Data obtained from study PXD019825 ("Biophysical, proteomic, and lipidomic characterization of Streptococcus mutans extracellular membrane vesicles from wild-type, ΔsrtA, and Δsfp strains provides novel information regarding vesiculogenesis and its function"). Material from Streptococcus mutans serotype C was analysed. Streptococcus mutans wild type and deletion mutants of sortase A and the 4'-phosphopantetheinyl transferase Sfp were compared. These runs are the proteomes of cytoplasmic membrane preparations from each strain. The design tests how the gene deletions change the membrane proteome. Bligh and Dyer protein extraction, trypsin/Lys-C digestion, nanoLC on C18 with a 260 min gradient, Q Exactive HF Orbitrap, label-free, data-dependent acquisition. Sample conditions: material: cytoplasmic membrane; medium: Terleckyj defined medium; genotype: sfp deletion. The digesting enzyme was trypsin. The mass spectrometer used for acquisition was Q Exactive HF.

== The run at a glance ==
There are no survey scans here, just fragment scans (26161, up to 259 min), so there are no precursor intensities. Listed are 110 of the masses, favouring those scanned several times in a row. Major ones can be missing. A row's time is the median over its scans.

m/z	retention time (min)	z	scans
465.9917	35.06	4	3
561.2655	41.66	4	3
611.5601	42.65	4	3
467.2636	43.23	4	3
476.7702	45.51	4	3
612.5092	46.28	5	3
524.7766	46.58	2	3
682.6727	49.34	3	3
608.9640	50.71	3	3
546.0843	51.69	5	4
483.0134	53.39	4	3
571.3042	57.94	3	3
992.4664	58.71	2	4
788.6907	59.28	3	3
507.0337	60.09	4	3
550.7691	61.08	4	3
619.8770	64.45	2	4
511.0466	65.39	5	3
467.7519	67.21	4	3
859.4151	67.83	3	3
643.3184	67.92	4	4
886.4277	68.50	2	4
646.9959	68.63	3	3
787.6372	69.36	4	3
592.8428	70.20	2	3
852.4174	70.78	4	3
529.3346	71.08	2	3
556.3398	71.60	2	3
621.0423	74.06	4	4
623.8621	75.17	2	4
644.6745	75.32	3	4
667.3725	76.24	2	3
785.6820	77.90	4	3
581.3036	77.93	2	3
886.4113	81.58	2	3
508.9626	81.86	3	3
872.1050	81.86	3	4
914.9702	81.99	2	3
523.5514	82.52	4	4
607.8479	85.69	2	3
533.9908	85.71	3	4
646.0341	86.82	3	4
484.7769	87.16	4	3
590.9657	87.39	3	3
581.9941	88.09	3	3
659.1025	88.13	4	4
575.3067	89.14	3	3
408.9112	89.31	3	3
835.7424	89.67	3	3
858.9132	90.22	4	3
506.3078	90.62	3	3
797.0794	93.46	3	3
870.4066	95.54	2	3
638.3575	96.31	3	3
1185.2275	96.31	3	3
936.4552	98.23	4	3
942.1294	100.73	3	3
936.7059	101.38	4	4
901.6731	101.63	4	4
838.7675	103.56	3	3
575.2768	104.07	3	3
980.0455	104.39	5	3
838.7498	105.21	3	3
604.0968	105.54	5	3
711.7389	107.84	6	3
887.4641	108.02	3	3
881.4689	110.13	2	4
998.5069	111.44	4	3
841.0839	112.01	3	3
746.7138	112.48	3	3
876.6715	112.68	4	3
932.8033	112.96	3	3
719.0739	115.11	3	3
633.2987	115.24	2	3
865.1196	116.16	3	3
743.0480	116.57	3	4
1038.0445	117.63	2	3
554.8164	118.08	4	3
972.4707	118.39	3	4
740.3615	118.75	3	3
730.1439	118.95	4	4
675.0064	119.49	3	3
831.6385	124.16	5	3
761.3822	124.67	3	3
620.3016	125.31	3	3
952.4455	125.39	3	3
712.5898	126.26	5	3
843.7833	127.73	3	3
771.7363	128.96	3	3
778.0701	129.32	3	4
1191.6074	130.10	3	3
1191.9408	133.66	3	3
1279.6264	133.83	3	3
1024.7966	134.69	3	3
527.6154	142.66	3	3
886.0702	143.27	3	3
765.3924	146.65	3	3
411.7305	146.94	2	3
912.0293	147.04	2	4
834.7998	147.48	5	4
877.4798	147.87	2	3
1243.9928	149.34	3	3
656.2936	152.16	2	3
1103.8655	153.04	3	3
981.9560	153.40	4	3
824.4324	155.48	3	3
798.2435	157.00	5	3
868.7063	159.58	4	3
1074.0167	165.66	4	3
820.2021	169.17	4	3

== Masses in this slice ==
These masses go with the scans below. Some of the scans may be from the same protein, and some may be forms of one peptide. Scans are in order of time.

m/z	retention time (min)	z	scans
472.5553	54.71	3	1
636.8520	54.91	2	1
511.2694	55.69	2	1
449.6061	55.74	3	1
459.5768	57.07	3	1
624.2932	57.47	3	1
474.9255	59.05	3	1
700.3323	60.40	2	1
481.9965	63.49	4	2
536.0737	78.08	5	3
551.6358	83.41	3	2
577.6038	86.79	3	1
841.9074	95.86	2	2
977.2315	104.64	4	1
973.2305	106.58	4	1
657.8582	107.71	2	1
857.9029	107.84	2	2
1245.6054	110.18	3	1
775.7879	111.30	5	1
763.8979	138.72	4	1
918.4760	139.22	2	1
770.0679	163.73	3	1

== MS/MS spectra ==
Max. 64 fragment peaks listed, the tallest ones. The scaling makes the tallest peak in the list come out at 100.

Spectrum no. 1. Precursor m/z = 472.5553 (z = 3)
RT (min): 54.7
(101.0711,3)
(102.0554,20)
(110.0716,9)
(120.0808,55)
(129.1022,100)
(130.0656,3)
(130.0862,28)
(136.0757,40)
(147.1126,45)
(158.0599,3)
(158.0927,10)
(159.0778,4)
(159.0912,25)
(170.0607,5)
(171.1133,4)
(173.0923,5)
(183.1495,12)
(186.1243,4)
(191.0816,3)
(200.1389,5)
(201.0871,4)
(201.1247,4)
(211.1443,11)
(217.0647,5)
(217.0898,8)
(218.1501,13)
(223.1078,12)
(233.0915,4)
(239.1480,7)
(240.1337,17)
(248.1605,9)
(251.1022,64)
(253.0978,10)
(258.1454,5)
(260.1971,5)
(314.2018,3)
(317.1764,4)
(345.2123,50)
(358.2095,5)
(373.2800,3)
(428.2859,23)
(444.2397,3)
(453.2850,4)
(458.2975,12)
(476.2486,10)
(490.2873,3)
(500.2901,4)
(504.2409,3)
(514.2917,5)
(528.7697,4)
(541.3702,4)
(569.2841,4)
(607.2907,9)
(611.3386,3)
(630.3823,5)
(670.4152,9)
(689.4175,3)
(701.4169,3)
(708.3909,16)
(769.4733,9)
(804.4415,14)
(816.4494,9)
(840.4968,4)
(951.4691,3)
Best hit: DYWM(+15.99)DAKETLK
Estimated probability: 0.99
Assigned peaks: imm(E) = 102.0554, y1-18 = 129.1022, y1-17 = 130.0862, imm(Y) = 136.0757, y1 = 147.1126, imm(W) = 159.0912, a2 = 251.1022, y2 = 260.1971, y6^2 = 345.2123, y8^2 = 476.2486, y4 = 490.2873, y9^2 = 569.2841, y6 = 689.4175, y7 = 804.4415

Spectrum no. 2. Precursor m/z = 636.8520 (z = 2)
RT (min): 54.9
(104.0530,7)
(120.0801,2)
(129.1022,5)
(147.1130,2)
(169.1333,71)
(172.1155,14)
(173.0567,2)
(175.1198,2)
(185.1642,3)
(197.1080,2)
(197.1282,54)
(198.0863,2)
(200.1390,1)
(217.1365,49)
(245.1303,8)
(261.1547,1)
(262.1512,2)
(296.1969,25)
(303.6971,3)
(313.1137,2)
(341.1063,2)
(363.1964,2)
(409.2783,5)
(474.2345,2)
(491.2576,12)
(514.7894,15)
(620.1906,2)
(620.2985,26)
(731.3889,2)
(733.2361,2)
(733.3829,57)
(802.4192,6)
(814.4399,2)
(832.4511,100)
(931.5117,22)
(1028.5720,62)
Best hit: MIPVVIEQTSR
Estimated probability: 0.99
Assigned peaks: imm(M) = 104.0530, internal-PV-28 = 169.1333, y1 = 175.1198, internal-PV = 197.1282, a2 = 217.1365, b2 = 245.1303, y2 = 262.1512, internal-PVV = 296.1969, y3 = 363.1964, internal-IPVV = 409.2783, y4-17 = 474.2345, y4 = 491.2576, y9^2 = 514.7894, y5 = 620.2985, y6 = 733.3829, y7-18 = 814.4399, y7 = 832.4511, y8 = 931.5117, y9 = 1028.5720

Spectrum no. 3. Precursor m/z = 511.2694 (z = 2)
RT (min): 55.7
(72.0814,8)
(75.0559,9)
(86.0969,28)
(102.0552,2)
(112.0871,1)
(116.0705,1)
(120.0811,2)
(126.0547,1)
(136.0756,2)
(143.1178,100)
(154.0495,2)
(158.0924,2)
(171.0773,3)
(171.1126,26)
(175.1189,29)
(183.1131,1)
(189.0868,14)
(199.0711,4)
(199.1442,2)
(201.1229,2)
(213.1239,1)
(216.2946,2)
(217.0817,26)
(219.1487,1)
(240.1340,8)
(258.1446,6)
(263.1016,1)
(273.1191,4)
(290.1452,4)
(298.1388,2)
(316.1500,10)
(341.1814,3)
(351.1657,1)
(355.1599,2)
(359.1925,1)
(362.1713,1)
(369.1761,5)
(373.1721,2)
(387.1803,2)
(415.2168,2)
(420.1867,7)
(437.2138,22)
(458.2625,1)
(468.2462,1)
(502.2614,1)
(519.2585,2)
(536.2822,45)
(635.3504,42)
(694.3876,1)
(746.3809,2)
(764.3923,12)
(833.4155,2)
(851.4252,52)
Best hit: GISEVVFDR
Estimated probability: 0.99
Assigned peaks: imm(V) = 72.0814, imm(L/I) = 86.0969, imm(E) = 102.0552, imm(R-17) = 112.0871, imm(F) = 120.0811, a2 = 143.1178, y1-17 = 158.0924, b2 = 171.1126, y1 = 175.1189, internal-IS-18 = 183.1131, internal-SE-28 = 189.0868, internal-SE-18 = 199.0711, internal-VV = 199.1442, internal-IS = 201.1229, internal-SE = 217.0817, b3-18 = 240.1340, b3 = 258.1446, internal-FD = 263.1016, y2-17 = 273.1191, y2 = 290.1452, internal-SEV-18 = 298.1388, internal-SEV = 316.1500, internal-VFD = 362.1713, b4-18 = 369.1761, internal-SEVV = 415.2168, y3-17 = 420.1867, y3 = 437.2138, b5-18 = 468.2462, parent-18^2 = 502.2614, y4-17 = 519.2585, y4 = 536.2822, y5 = 635.3504, y6-18 = 746.3809, y6 = 764.3923, y7-18 = 833.4155, y7 = 851.4252

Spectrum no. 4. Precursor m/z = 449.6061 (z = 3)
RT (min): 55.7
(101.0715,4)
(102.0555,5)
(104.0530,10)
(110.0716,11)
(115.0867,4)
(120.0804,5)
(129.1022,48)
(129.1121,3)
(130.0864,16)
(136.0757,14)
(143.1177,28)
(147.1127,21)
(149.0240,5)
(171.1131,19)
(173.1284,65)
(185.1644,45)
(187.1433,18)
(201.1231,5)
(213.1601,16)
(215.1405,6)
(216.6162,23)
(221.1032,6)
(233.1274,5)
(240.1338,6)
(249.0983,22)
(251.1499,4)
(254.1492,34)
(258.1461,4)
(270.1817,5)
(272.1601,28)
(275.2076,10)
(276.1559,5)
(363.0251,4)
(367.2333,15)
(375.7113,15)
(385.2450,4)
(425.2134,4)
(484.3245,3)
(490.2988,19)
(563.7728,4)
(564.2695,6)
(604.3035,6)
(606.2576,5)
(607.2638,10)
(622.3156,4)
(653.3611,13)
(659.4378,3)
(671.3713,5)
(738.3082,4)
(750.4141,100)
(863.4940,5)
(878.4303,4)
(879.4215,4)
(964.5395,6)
Best hit: VLGITIPYSQKK
Estimated probability: 0.99
Assigned peaks: imm(Q) = 101.0715, y1-18 = 129.1022, y1-17 = 130.0864, imm(Y) = 136.0757, y1 = 147.1127, a2 = 185.1644, b2 = 213.1601, internal-GIT-18 = 254.1492, b3 = 270.1817, internal-GIT = 272.1601, y2 = 275.2076, y6^2 = 375.7113, internal-LGIT = 385.2450, y4 = 490.2988, y5 = 653.3611, y6 = 750.4141, y7 = 863.4940, y8 = 964.5395

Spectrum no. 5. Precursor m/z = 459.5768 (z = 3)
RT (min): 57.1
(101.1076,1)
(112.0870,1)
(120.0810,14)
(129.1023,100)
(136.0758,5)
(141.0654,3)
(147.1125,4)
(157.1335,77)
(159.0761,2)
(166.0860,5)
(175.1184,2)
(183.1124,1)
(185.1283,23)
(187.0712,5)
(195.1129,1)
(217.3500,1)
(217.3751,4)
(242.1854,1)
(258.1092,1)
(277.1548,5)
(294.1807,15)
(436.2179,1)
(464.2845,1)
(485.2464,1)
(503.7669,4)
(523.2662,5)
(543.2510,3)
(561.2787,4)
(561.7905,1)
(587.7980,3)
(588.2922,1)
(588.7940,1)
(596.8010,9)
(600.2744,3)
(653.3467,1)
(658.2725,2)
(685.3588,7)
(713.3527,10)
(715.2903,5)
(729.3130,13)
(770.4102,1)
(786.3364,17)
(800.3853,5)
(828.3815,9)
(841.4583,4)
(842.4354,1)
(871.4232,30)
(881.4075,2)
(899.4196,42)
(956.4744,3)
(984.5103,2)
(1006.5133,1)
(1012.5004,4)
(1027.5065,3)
Best hit: ALADAAREN(+0.98)GLKF
Estimated probability: 0.90
Assigned peaks: imm(K) = 101.1076, imm(R-17) = 112.0870, imm(F) = 120.0810, a2 = 157.1335, y1 = 166.0860, b2 = 185.1283, internal-ADA = 258.1092, y2-17 = 277.1548, y2 = 294.1807, y4 = 464.2845, y9^2 = 503.7669, y10^2 = 561.2787, y11-18^2 = 587.7980, y11-17^2 = 588.2922, y11-17^2 M+1 = 588.7940, y11^2 = 596.8010, y12^2 = 653.3467, y9 = 1006.5133

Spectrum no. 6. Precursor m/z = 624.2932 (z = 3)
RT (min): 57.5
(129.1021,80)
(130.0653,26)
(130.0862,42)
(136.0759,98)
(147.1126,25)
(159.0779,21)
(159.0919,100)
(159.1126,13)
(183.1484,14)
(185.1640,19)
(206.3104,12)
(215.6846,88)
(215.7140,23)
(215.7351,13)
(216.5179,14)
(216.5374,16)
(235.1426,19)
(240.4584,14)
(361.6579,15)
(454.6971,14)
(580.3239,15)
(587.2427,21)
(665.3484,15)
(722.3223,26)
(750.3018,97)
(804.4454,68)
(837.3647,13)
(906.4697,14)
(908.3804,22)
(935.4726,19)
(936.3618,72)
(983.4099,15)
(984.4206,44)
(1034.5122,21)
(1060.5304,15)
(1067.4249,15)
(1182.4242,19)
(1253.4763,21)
Best hit: DAERDYWMDAKETLK
Estimated probability: 0.90
Assigned peaks: y1-18 = 129.1021, y1-17 = 130.0862, imm(Y) = 136.0759, y1 = 147.1126, a2 = 159.0779, imm(W) = 159.0919, b5 = 587.2427, b6 = 750.3018, y7 = 804.4454, y8 = 935.4726, b8 = 1067.4249, b10 = 1253.4763

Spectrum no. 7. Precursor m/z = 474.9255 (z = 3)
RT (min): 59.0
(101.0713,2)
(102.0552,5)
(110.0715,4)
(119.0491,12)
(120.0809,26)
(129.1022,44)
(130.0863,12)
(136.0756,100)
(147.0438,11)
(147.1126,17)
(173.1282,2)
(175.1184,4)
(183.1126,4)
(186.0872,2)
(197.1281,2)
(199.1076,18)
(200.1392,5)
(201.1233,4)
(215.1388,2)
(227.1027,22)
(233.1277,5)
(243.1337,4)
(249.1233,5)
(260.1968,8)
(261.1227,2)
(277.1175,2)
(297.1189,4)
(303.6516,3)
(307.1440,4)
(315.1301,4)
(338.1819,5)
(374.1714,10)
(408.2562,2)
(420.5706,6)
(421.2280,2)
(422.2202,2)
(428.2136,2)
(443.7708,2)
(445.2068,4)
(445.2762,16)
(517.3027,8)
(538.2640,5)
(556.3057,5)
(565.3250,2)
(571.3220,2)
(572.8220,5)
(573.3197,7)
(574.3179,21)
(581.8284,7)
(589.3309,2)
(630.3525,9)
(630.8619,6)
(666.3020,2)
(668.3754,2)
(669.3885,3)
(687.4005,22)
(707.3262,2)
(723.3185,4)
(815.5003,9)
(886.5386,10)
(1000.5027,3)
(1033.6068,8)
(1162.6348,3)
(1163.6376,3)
Best hit: YPEFAKLEGQLK
Estimated probability: 0.99
Assigned peaks: imm(Q) = 101.0713, imm(E) = 102.0552, imm(F) = 120.0809, y1-18 = 129.1022, y1-17 = 130.0863, imm(Y) = 136.0756, y1 = 147.1126, internal-GQ = 186.0872, internal-PE-28 = 199.1076, internal-AK = 200.1392, internal-LE-28 = 215.1388, internal-PE = 227.1027, a2 = 233.1277, internal-LE = 243.1337, internal-EF-28 = 249.1233, y2 = 260.1968, b2 = 261.1227, internal-EF = 277.1175, internal-EGQ-18 = 297.1189, internal-EGQ = 315.1301, internal-PEF = 374.1714, y7^2 = 408.2562, y11^3 = 420.5706, internal-LEGQ = 428.2136, y8^2 = 443.7708, internal-PEFA = 445.2068, y4 = 445.2762, y9^2 = 517.3027, y5-18 = 556.3057, y10-18^2 = 572.8220, y10-17^2 = 573.3197, y5 = 574.3179, y10^2 = 581.8284, y11^2 = 630.3525, y6-18 = 669.3885, y6 = 687.4005, y7 = 815.5003, y8 = 886.5386, y9 = 1033.6068, y10 = 1162.6348, y10 M+1 = 1163.6376

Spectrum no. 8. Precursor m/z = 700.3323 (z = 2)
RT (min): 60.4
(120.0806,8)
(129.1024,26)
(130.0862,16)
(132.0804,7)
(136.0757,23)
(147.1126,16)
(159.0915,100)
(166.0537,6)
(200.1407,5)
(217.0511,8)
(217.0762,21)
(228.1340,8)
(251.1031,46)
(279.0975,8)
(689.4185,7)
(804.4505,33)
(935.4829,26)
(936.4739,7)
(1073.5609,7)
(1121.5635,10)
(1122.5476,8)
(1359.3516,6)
Compared with scan 1, the neutral mass is about 15.99 Da lighter. The peaks in common include that scan's y1, y6 and y7.
Best hit: DYWMDAKETLK
Estimated probability: 0.99
Assigned peaks: y1-18 = 129.1024, y1-17 = 130.0862, imm(Y) = 136.0757, y1 = 147.1126, imm(W) = 159.0915, internal-AK = 200.1407, a2 = 251.1031, b2 = 279.0975, y6 = 689.4185, y7 = 804.4505, y8 = 935.4829, y9 = 1121.5635

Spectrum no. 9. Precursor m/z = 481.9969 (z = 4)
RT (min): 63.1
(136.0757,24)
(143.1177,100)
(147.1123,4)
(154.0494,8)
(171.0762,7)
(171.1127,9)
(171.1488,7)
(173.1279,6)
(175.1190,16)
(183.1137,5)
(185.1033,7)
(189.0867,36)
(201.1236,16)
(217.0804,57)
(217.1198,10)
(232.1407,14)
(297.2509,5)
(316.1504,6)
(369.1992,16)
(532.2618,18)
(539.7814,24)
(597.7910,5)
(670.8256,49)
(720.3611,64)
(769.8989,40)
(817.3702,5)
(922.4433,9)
Best hit: GISEVVFDRGGYLYHGR
Estimated probability: 0.99
Assigned peaks: imm(Y) = 136.0757, a2 = 143.1177, b2 = 171.1127, internal-IS-28 = 173.1279, y1 = 175.1190, internal-IS-18 = 183.1137, y3^2 = 185.1033, internal-SE-28 = 189.0867, internal-IS = 201.1236, internal-SE = 217.0804, y2 = 232.1407, internal-SEV = 316.1504, y3 = 369.1992, y4 = 532.2618, y9^2 = 539.7814, y11^2 = 670.8256, y12^2 = 720.3611, y13^2 = 769.8989

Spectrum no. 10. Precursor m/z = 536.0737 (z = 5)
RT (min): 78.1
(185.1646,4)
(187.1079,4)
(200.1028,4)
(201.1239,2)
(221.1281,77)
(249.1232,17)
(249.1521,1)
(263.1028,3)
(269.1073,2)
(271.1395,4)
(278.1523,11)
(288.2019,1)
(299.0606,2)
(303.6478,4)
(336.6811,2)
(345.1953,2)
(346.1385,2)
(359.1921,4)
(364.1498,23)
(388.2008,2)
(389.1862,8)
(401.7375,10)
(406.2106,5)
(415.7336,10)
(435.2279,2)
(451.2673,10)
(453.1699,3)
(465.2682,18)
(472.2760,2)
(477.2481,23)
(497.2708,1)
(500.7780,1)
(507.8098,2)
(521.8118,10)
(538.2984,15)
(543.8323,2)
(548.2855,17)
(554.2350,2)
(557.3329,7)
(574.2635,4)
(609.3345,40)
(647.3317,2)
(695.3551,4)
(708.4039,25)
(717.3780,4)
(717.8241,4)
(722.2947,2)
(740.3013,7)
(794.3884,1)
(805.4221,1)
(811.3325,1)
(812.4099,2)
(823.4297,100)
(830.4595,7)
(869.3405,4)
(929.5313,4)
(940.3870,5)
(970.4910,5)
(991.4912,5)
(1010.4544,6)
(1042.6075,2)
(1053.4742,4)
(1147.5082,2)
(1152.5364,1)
Best hit: SKNHHLIVLAEGVMHGEEFAAQMK
Estimated probability: 0.99
Assigned peaks: internal-AAQ = 271.1395, y2 = 278.1523, b6^2 = 359.1921, y3-18 = 388.2008, y3-17 = 389.1862, y3 = 406.2106, b7^2 = 415.7336, internal-HGEE = 453.1699, b8^2 = 465.2682, y4 = 477.2481, b9^2 = 521.8118, y5 = 548.2855, b10^2 = 557.3329, y10^2 = 574.2635, y6 = 695.3551, b6 = 717.3780, y13^2 = 717.8241, b7 = 830.4595, b8 = 929.5313, b18^2 = 991.4912, y9 = 1010.4544, b9 = 1042.6075, y10 = 1147.5082

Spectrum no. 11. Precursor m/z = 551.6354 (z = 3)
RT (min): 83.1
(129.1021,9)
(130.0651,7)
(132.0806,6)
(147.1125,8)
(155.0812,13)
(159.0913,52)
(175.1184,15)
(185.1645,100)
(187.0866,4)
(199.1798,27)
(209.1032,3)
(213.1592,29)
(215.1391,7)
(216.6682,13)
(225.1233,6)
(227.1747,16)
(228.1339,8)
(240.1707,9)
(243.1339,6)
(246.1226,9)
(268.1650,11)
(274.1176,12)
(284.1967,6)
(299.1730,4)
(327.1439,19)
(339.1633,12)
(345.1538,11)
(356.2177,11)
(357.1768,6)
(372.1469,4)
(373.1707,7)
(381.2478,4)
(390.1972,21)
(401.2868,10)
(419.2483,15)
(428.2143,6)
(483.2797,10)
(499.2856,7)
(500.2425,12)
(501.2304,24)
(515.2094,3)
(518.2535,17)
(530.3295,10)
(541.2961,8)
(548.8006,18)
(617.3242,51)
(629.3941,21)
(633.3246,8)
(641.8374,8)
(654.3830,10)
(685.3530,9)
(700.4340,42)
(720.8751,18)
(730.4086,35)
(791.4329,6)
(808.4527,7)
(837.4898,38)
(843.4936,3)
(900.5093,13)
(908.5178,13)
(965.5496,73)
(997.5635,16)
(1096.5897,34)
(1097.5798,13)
Best hit: VIASWMGAHAVELLR
Estimated probability: 0.99
Assigned peaks: imm(W) = 159.0913, y1 = 175.1184, a2 = 185.1645, internal-AH = 209.1032, b2 = 213.1592, internal-EL-28 = 215.1391, internal-EL-18 = 225.1233, internal-EL = 243.1339, internal-SW-28 = 246.1226, internal-SW = 274.1176, b3 = 284.1967, internal-ASW-18 = 327.1439, internal-ASW = 345.1538, y3 = 401.2868, y7^2 = 419.2483, y9^2 = 483.2797, y4 = 530.3295, y10^2 = 548.8006, y5 = 629.3941, y11-17^2 = 633.3246, y11^2 = 641.8374, y12^2 = 685.3530, y6 = 700.4340, y13^2 = 720.8751, y7 = 837.4898, y8 = 908.5178, y9 = 965.5496, y10 = 1096.5897
Probably co-isolated: LLELNAPGIIVQNEK, 3+, precursor 550.99. Ions: y1 = 147.1125, b2 = 227.1747, b3 = 356.2177, y3 = 390.1972, y4 = 518.2535, y5 = 617.3242, b6 = 654.3830, y6 = 730.4086, b8 = 808.4527, y7 = 843.4936, y8 = 900.5093, y9 = 997.5635

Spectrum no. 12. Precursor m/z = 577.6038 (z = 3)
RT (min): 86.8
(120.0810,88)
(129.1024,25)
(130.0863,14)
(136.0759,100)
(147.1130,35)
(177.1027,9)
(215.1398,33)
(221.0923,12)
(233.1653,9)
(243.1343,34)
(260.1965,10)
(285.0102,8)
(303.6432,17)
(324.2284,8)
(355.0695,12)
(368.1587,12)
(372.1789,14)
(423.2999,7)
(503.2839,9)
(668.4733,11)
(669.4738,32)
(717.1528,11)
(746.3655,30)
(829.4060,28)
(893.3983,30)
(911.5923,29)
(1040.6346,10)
Best hit: YGFIDEIM(+15.99)ENNELK
Estimated probability: 0.99
Assigned peaks: imm(F) = 120.0810, y1-18 = 129.1024, y1-17 = 130.0863, imm(Y) = 136.0759, y1 = 147.1130, internal-EI-28 = 215.1398, b2 = 221.0923, internal-EI = 243.1343, y2 = 260.1965, b3 = 368.1587, y4 = 503.2839, y6 = 746.3655, y7-64 = 829.4060, y7 = 893.3983

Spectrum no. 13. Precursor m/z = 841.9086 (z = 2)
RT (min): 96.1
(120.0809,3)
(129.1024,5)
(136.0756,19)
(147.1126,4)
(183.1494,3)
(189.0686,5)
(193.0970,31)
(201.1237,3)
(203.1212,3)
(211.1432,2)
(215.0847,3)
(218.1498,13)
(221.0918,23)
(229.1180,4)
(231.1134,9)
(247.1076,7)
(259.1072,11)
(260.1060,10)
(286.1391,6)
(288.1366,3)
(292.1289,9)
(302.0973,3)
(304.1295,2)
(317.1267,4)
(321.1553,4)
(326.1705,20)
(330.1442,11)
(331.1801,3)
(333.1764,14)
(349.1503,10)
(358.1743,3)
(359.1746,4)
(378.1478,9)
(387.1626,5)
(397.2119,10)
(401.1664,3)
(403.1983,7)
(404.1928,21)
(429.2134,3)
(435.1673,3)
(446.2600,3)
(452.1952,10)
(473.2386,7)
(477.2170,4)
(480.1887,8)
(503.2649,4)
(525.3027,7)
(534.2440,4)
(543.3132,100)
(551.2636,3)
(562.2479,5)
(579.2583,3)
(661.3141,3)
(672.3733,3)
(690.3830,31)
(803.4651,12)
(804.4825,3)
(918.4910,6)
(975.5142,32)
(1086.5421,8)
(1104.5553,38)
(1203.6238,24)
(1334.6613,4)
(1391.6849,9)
Best hit: GYAGMVEGDIFPLDAK
Estimated probability: 0.99
Assigned peaks: imm(F) = 120.0809, y1-18 = 129.1024, imm(Y) = 136.0756, y1 = 147.1126, internal-PL-28 = 183.1494, internal-GM = 189.0686, a2 = 193.0970, y2-17 = 201.1237, internal-PL = 211.1432, y2 = 218.1498, b2 = 221.0918, internal-VE = 229.1180, internal-AGM = 260.1060, internal-VEG = 286.1391, internal-GMV = 288.1366, b3 = 292.1289, internal-EGD = 302.0973, a4 = 321.1553, internal-PLD = 326.1705, y3 = 333.1764, b4 = 349.1503, internal-AGMV = 359.1746, internal-VEGD = 401.1664, y4 = 446.2600, a5 = 452.1952, internal-DIFP = 473.2386, b5 = 480.1887, y5-18 = 525.3027, y5 = 543.3132, a6 = 551.2636, b6 = 579.2583, y6-18 = 672.3733, y6 = 690.3830, y7 = 803.4651, y8 = 918.4910, y9 = 975.5142, y10-18 = 1086.5421, y10 = 1104.5553, y11 = 1203.6238, y12 = 1334.6613, y13 = 1391.6849

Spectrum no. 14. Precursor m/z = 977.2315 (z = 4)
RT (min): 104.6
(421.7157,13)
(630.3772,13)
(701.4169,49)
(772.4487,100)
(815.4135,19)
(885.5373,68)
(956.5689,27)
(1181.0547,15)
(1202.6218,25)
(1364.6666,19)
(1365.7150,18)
Best hit: RFM(+15.99)LPNAEYLIHQPM(+15.99)GGTGGGTQQSDMAIAAEQLLK
Estimated probability: 0.55
Alternatives: anything else 0.45
Assigned peaks: y5 = 630.3772, y6 = 701.4169, y7 = 772.4487, b13^2 = 815.4135, y8 = 885.5373, y9 = 956.5689, b22^2 = 1181.0547, y11 = 1202.6218

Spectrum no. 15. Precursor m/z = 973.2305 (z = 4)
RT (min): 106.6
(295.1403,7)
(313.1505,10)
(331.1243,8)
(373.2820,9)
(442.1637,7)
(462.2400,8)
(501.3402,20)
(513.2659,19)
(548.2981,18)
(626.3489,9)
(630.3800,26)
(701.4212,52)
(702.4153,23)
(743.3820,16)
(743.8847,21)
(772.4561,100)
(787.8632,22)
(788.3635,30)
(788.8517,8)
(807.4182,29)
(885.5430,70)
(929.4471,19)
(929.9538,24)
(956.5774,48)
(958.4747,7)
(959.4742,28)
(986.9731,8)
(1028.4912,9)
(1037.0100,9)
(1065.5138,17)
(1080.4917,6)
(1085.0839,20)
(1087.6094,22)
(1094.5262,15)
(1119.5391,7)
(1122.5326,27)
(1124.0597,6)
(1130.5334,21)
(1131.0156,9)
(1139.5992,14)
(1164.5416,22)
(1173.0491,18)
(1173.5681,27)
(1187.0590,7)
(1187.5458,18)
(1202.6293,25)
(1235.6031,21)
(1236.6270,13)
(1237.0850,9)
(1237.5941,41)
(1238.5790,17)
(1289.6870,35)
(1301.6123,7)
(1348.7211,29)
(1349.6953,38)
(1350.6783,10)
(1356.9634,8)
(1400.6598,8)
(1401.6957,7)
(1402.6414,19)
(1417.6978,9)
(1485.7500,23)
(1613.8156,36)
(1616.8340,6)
Best hit: RFMLPNAEYLIHQPM(+15.99)GGTGGGTQQSDMAIAAEQLLK
Estimated probability: 0.99
Assigned peaks: internal-QSD = 331.1243, y3 = 373.2820, y4 = 501.3402, b4 = 548.2981, y5 = 630.3800, y6 = 701.4212, b12^2 = 743.3820, b12^2 M+1 = 743.8847, y7 = 772.4561, b13^2 = 807.4182, y8 = 885.5430, b15^2 = 929.4471, b15^2 M+1 = 929.9538, y9 = 956.5774, b8 = 959.4742, b18-17^2 = 1028.4912, b18^2 = 1037.0100, b19^2 = 1065.5138, y10 = 1087.6094, b9 = 1122.5326, b32^3 = 1130.5334, b22-17^2 = 1164.5416, b22^2 = 1173.0491, y11 = 1202.6293, b10 = 1235.6031, b23^2 = 1237.0850, y12 = 1289.6870, b11 = 1348.7211, b12 = 1485.7500, b13 = 1613.8156

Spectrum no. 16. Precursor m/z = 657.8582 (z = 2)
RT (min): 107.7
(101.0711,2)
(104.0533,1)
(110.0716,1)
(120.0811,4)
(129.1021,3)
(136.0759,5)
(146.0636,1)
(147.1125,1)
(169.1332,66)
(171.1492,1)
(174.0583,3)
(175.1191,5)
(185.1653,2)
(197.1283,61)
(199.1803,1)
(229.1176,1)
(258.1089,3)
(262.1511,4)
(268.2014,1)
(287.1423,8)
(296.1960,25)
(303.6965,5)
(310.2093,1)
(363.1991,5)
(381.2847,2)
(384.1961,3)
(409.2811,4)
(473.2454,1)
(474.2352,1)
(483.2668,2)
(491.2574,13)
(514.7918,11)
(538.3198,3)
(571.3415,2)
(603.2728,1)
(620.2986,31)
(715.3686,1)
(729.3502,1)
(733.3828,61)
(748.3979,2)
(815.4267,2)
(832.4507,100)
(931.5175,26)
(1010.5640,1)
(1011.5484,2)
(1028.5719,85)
Against scan 2, the neutral mass is about 42.01 Da heavier. Shared peaks include that scan's y3, y4, y5, y6, y7, y8, y9 and y9^2. Shifted by that mass: that scan's b2 to 287.1423.
Best hit: (+42.01)-MIPVVIEQTSR
Estimated probability: 0.99
Assigned peaks: imm(Q) = 101.0711, imm(M) = 104.0533, a1 = 146.0636, internal-PV-28 = 169.1332, b1 = 174.0583, y1 = 175.1191, internal-PV = 197.1283, internal-EQ = 258.1089, y2 = 262.1511, b2 = 287.1423, internal-PVV = 296.1960, y3 = 363.1991, b3 = 384.1961, internal-IPVV = 409.2811, y4-18 = 473.2454, y4-17 = 474.2352, b4 = 483.2668, y4 = 491.2574, y9^2 = 514.7918, internal-PVVIE = 538.3198, y5-17 = 603.2728, y5 = 620.2986, y6-18 = 715.3686, y6 = 733.3828, y7-17 = 815.4267, y7 = 832.4507, y8 = 931.5175, y9-18 = 1010.5640, y9-17 = 1011.5484, y9 = 1028.5719

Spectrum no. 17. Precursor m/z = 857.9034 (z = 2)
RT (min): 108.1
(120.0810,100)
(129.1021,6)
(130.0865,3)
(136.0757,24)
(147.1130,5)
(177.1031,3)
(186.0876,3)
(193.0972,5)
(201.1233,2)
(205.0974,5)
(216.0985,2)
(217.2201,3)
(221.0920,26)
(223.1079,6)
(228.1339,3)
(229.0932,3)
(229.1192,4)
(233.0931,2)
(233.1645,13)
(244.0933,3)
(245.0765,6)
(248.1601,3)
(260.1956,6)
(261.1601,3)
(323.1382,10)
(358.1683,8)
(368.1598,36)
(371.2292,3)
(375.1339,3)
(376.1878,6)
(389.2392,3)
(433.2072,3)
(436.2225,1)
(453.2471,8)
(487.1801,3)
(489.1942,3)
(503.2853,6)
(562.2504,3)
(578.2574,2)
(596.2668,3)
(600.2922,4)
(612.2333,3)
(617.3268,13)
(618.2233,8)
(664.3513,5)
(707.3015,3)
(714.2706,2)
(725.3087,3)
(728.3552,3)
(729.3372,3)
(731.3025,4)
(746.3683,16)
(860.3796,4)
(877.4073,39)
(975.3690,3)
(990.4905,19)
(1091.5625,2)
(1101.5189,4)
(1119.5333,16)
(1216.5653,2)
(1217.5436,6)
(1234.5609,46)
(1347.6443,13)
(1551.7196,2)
Compared with scan 12, this peptide measures about 16.00 Da lighter. The peaks in common include that scan's b2, b3, y1, y2, y4 and y6. Shifted by that mass: that scan's y7 to 877.4073.
Best hit: YGFIDEIMENNELK
Estimated probability: 0.99
Assigned peaks: imm(F) = 120.0810, y1-18 = 129.1021, y1-17 = 130.0865, imm(Y) = 136.0757, y1 = 147.1130, internal-GF-28 = 177.1031, a2 = 193.0972, internal-ID-28 = 201.1233, internal-GF = 205.0974, internal-EN-28 = 216.0985, b2 = 221.0920, internal-NN = 229.0932, internal-ID = 229.1192, internal-FI-28 = 233.1645, internal-EN = 244.0933, internal-DE = 245.0765, y2 = 260.1956, internal-FI = 261.1601, b3 = 368.1598, y3-18 = 371.2292, internal-MEN = 375.1339, internal-FID = 376.1878, y3 = 389.2392, internal-GFID = 433.2072, internal-ENNE = 487.1801, y4 = 503.2853, b5-18 = 578.2574, b5 = 596.2668, y5-17 = 600.2922, y5 = 617.3268, b6-18 = 707.3015, b6 = 725.3087, y6-18 = 728.3552, y6-17 = 729.3372, y6 = 746.3683, y7-17 = 860.3796, y7 = 877.4073, y8 = 990.4905, y9-18 = 1101.5189, y9 = 1119.5333, y10-17 = 1217.5436, y10 = 1234.5609, y11 = 1347.6443, y13 = 1551.7196

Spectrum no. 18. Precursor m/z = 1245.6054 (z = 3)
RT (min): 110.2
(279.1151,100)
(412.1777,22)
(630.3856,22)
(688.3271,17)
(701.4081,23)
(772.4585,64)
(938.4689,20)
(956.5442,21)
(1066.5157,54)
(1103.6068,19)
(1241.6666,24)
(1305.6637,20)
Best hit: FMLPNAEYLIHQPMGGTGGGTQQSDM(+15.99)AIAAEQLLK picked at isotope +1
Estimated probability: 0.50
Alternatives: anything else 0.50
Assigned peaks: b2 = 279.1151, internal-PNAE = 412.1777, y5 = 630.3856, internal-PNAEYL = 688.3271, y6 = 701.4081, y7 = 772.4585, y10 = 1103.6068, y12-64 = 1241.6666, y12 = 1305.6637

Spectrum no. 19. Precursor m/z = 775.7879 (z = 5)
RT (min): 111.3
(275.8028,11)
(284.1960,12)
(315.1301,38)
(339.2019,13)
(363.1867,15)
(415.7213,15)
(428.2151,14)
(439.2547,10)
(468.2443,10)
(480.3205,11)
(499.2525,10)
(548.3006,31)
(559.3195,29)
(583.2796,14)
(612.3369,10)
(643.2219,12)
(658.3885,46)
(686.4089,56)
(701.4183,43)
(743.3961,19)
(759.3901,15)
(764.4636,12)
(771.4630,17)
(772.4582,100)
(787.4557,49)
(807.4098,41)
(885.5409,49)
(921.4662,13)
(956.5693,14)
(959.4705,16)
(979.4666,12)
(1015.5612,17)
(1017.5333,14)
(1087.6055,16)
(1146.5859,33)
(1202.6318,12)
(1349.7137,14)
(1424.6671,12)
Best hit: RFMLPNAEYLIHQPMGGTGGGTQQSDMAIAAEQLLK picked at isotope +1
Estimated probability: 0.85
Alternatives: anything else 0.15
Assigned peaks: internal-NAE = 315.1301, b7^2 = 415.7213, b4 = 548.3006, y6 = 701.4183, b12^2 = 743.3961, b6 = 759.3901, y7 = 772.4582, b13^2 = 807.4098, y8 = 885.5409, b15^2 = 921.4662, y9 = 956.5693, b8 = 959.4705, y20-18^2 = 979.4666, y10 = 1087.6055, y11 = 1202.6318

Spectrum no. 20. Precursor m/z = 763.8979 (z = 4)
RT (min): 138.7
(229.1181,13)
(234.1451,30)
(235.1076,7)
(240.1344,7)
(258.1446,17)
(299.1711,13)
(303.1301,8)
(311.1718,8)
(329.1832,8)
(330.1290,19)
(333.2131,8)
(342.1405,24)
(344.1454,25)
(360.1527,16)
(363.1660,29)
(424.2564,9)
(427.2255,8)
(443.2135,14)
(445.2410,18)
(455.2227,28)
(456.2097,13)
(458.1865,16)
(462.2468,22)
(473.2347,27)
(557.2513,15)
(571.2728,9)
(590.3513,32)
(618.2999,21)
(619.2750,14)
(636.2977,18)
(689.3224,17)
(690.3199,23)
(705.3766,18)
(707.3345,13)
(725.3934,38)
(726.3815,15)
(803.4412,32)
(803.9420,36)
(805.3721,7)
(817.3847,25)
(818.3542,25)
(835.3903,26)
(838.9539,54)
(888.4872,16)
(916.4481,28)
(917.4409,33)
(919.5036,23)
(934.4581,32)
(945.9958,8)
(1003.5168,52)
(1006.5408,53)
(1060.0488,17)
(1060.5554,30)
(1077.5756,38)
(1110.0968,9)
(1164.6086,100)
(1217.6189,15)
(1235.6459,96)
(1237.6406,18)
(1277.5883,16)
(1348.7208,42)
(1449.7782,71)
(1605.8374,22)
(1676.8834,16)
Best hit: SNTGIYAQVIDDVAGVTLASASTLDKEVSK
Estimated probability: 0.99
Assigned peaks: internal-ID = 229.1181, y2 = 234.1451, internal-YA = 235.1076, internal-KE-18 = 240.1344, internal-KE = 258.1446, internal-AQV = 299.1711, b3 = 303.1301, internal-AGVT = 329.1832, internal-DDV = 330.1290, y3 = 333.2131, b4-18 = 342.1405, internal-IDD = 344.1454, b4 = 360.1527, internal-YAQ = 363.1660, internal-VIDD = 443.2135, a5 = 445.2410, b5-18 = 455.2227, b5-17 = 456.2097, y4 = 462.2468, b5 = 473.2347, y5 = 590.3513, b6-17 = 619.2750, b6 = 636.2977, b7-18 = 689.3224, b7-17 = 690.3199, y6 = 705.3766, b7 = 707.3345, y14^2 = 725.3934, y16^2 = 803.4412, y16^2 M+1 = 803.9420, b8-18 = 817.3847, b8-17 = 818.3542, b8 = 835.3903, y17^2 = 838.9539, y18^2 = 888.4872, b9-18 = 916.4481, b9-17 = 917.4409, y8 = 919.5036, b9 = 934.4581, y19^2 = 945.9958, y20^2 = 1003.5168, y9 = 1006.5408, y21^2 = 1060.0488, y10-17 = 1060.5554, y10 = 1077.5756, y11 = 1164.6086, y12-18 = 1217.6189, y12 = 1235.6459, b12 = 1277.5883, y13 = 1348.7208, y14 = 1449.7782, y17 = 1676.8834

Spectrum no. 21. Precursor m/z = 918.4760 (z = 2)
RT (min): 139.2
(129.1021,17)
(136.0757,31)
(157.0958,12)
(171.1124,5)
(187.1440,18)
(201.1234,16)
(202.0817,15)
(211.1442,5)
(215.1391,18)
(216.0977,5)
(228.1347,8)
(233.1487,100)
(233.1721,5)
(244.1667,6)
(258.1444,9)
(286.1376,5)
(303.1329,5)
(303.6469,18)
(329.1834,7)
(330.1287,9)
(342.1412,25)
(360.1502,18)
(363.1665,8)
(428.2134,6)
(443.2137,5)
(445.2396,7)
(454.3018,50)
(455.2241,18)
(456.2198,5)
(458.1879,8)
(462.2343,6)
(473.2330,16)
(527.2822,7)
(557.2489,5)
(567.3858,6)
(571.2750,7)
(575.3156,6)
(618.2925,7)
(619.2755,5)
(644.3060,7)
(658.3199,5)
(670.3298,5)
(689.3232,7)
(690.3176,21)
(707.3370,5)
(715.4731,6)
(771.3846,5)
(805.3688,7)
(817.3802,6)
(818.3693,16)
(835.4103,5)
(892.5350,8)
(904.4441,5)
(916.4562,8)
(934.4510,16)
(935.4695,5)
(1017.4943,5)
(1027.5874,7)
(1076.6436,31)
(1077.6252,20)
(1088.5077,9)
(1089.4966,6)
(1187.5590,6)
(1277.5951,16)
Against scan 20, this peptide measures about 1216.63 Da lighter. Shared peaks include scan 20's b3, b4, b5, b7, b9 and b12. Moved by the same mass: scan 20's y14 to 233.1487 (y2 here).
Best hit: SNTGIYAQVIDDVAGVTL
Estimated probability: 0.99
Assigned peaks: internal-GV-28 = 129.1021, imm(Y) = 136.0757, internal-GV = 157.0958, internal-GI = 171.1124, internal-VT = 201.1234, b2 = 202.0817, y2-18 = 215.1391, internal-NT = 216.0977, internal-QV = 228.1347, y2 = 233.1487, internal-GVT = 258.1444, internal-DVA = 286.1376, b3 = 303.1329, internal-AGVT = 329.1834, internal-DDV = 330.1287, b4-18 = 342.1412, b4 = 360.1502, internal-YAQ = 363.1665, internal-VIDD = 443.2137, a5 = 445.2396, b5-18 = 455.2241, internal-YAQV = 462.2343, b5 = 473.2330, b6-18 = 618.2925, b6-17 = 619.2755, b7-18 = 689.3232, b7 = 707.3370, y8-18 = 771.3846, b8-18 = 817.3802, b8-17 = 818.3693, b9-18 = 916.4562, b9 = 934.4510, b12 = 1277.5951

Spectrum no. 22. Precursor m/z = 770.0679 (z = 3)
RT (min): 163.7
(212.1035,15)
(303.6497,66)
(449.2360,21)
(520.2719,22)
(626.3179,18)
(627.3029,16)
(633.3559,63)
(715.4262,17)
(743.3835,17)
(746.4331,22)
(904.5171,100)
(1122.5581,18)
Best hit: SDVQTIVMGIAASMGTIIASSGAK
Estimated probability: 0.90
Assigned peaks: y5 = 449.2360, y6 = 520.2719, b6-18 = 626.3179, b6-17 = 627.3029, y7 = 633.3559, b7 = 743.3835, y8 = 746.4331, y10 = 904.5171

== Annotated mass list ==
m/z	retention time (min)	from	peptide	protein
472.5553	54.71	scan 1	DYWM(+15.99)DAKETLK	clpP
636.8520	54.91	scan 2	MIPVVIEQTSR	clpP
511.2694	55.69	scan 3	GISEVVFDR	rplR
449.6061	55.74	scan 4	VLGITIPYSQKK	DUF4230 domain-containing protein (A0AAX1K285)
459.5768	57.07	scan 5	ALADAAREN(+0.98)GLKF	rplR
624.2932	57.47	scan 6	DAERDYWMDAKETLK	clpP
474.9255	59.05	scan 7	YPEFAKLEGQLK	pfkA
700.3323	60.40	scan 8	DYWMDAKETLK	clpP
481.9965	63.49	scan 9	GISEVVFDRGGYLYHGR	rplR
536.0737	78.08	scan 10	SKNHHLIVLAEGVMHGEEFAAQMK	pfkA
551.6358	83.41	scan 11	VIASWMGAHAVELLR	pfkA
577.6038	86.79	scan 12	YGFIDEIM(+15.99)ENNELK	clpP
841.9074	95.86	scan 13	GYAGMVEGDIFPLDAK	pfkA
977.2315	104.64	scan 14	RFM(+15.99)LPNAEYLIHQPM(+15.99)GGTGGGTQQSDMAIAAEQLLK (uncertain)	clpP, if the peptide is right
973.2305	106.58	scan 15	RFMLPNAEYLIHQPM(+15.99)GGTGGGTQQSDMAIAAEQLLK	clpP
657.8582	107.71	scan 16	(+42.01)-MIPVVIEQTSR	clpP
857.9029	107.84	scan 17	YGFIDEIMENNELK	clpP
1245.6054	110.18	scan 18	FMLPNAEYLIHQPMGGTGGGTQQSDM(+15.99)AIAAEQLLK picked at isotope +1 (uncertain)	clpP, if the peptide is right
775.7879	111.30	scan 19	RFMLPNAEYLIHQPMGGTGGGTQQSDMAIAAEQLLK picked at isotope +1	clpP
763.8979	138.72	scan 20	SNTGIYAQVIDDVAGVTLASASTLDKEVSK	rplR
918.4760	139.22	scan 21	SNTGIYAQVIDDVAGVTL	rplR
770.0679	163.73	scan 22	SDVQTIVMGIAASMGTIIASSGAK	clpP

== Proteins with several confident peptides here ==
- Scans 1, 2, 6, 8, 12, 15, 16, 17, 19 and 22: 6 peptides of ATP-dependent Clp protease proteolytic subunit (clpP, Q8DST7). These scans cover residues 1-11, 84-107, 110-145 and 168-196 of its 196 residues. Scans 14 and 18 may belong here too.
- Scans 3, 5, 9, 20 and 21: 5 peptides of Large ribosomal subunit protein uL18 (rplR, Q8DS29). These scans cover residues 36-65, 87-103 and 106-118 of its 118 residues.
- Scans 7, 10, 11 and 13: 4 peptides of ATP-dependent 6-phosphofructokinase (pfkA, Q8DTX6). These scans cover residues 40-55, 73-84, 213-236 and 264-278 of its 337 residues.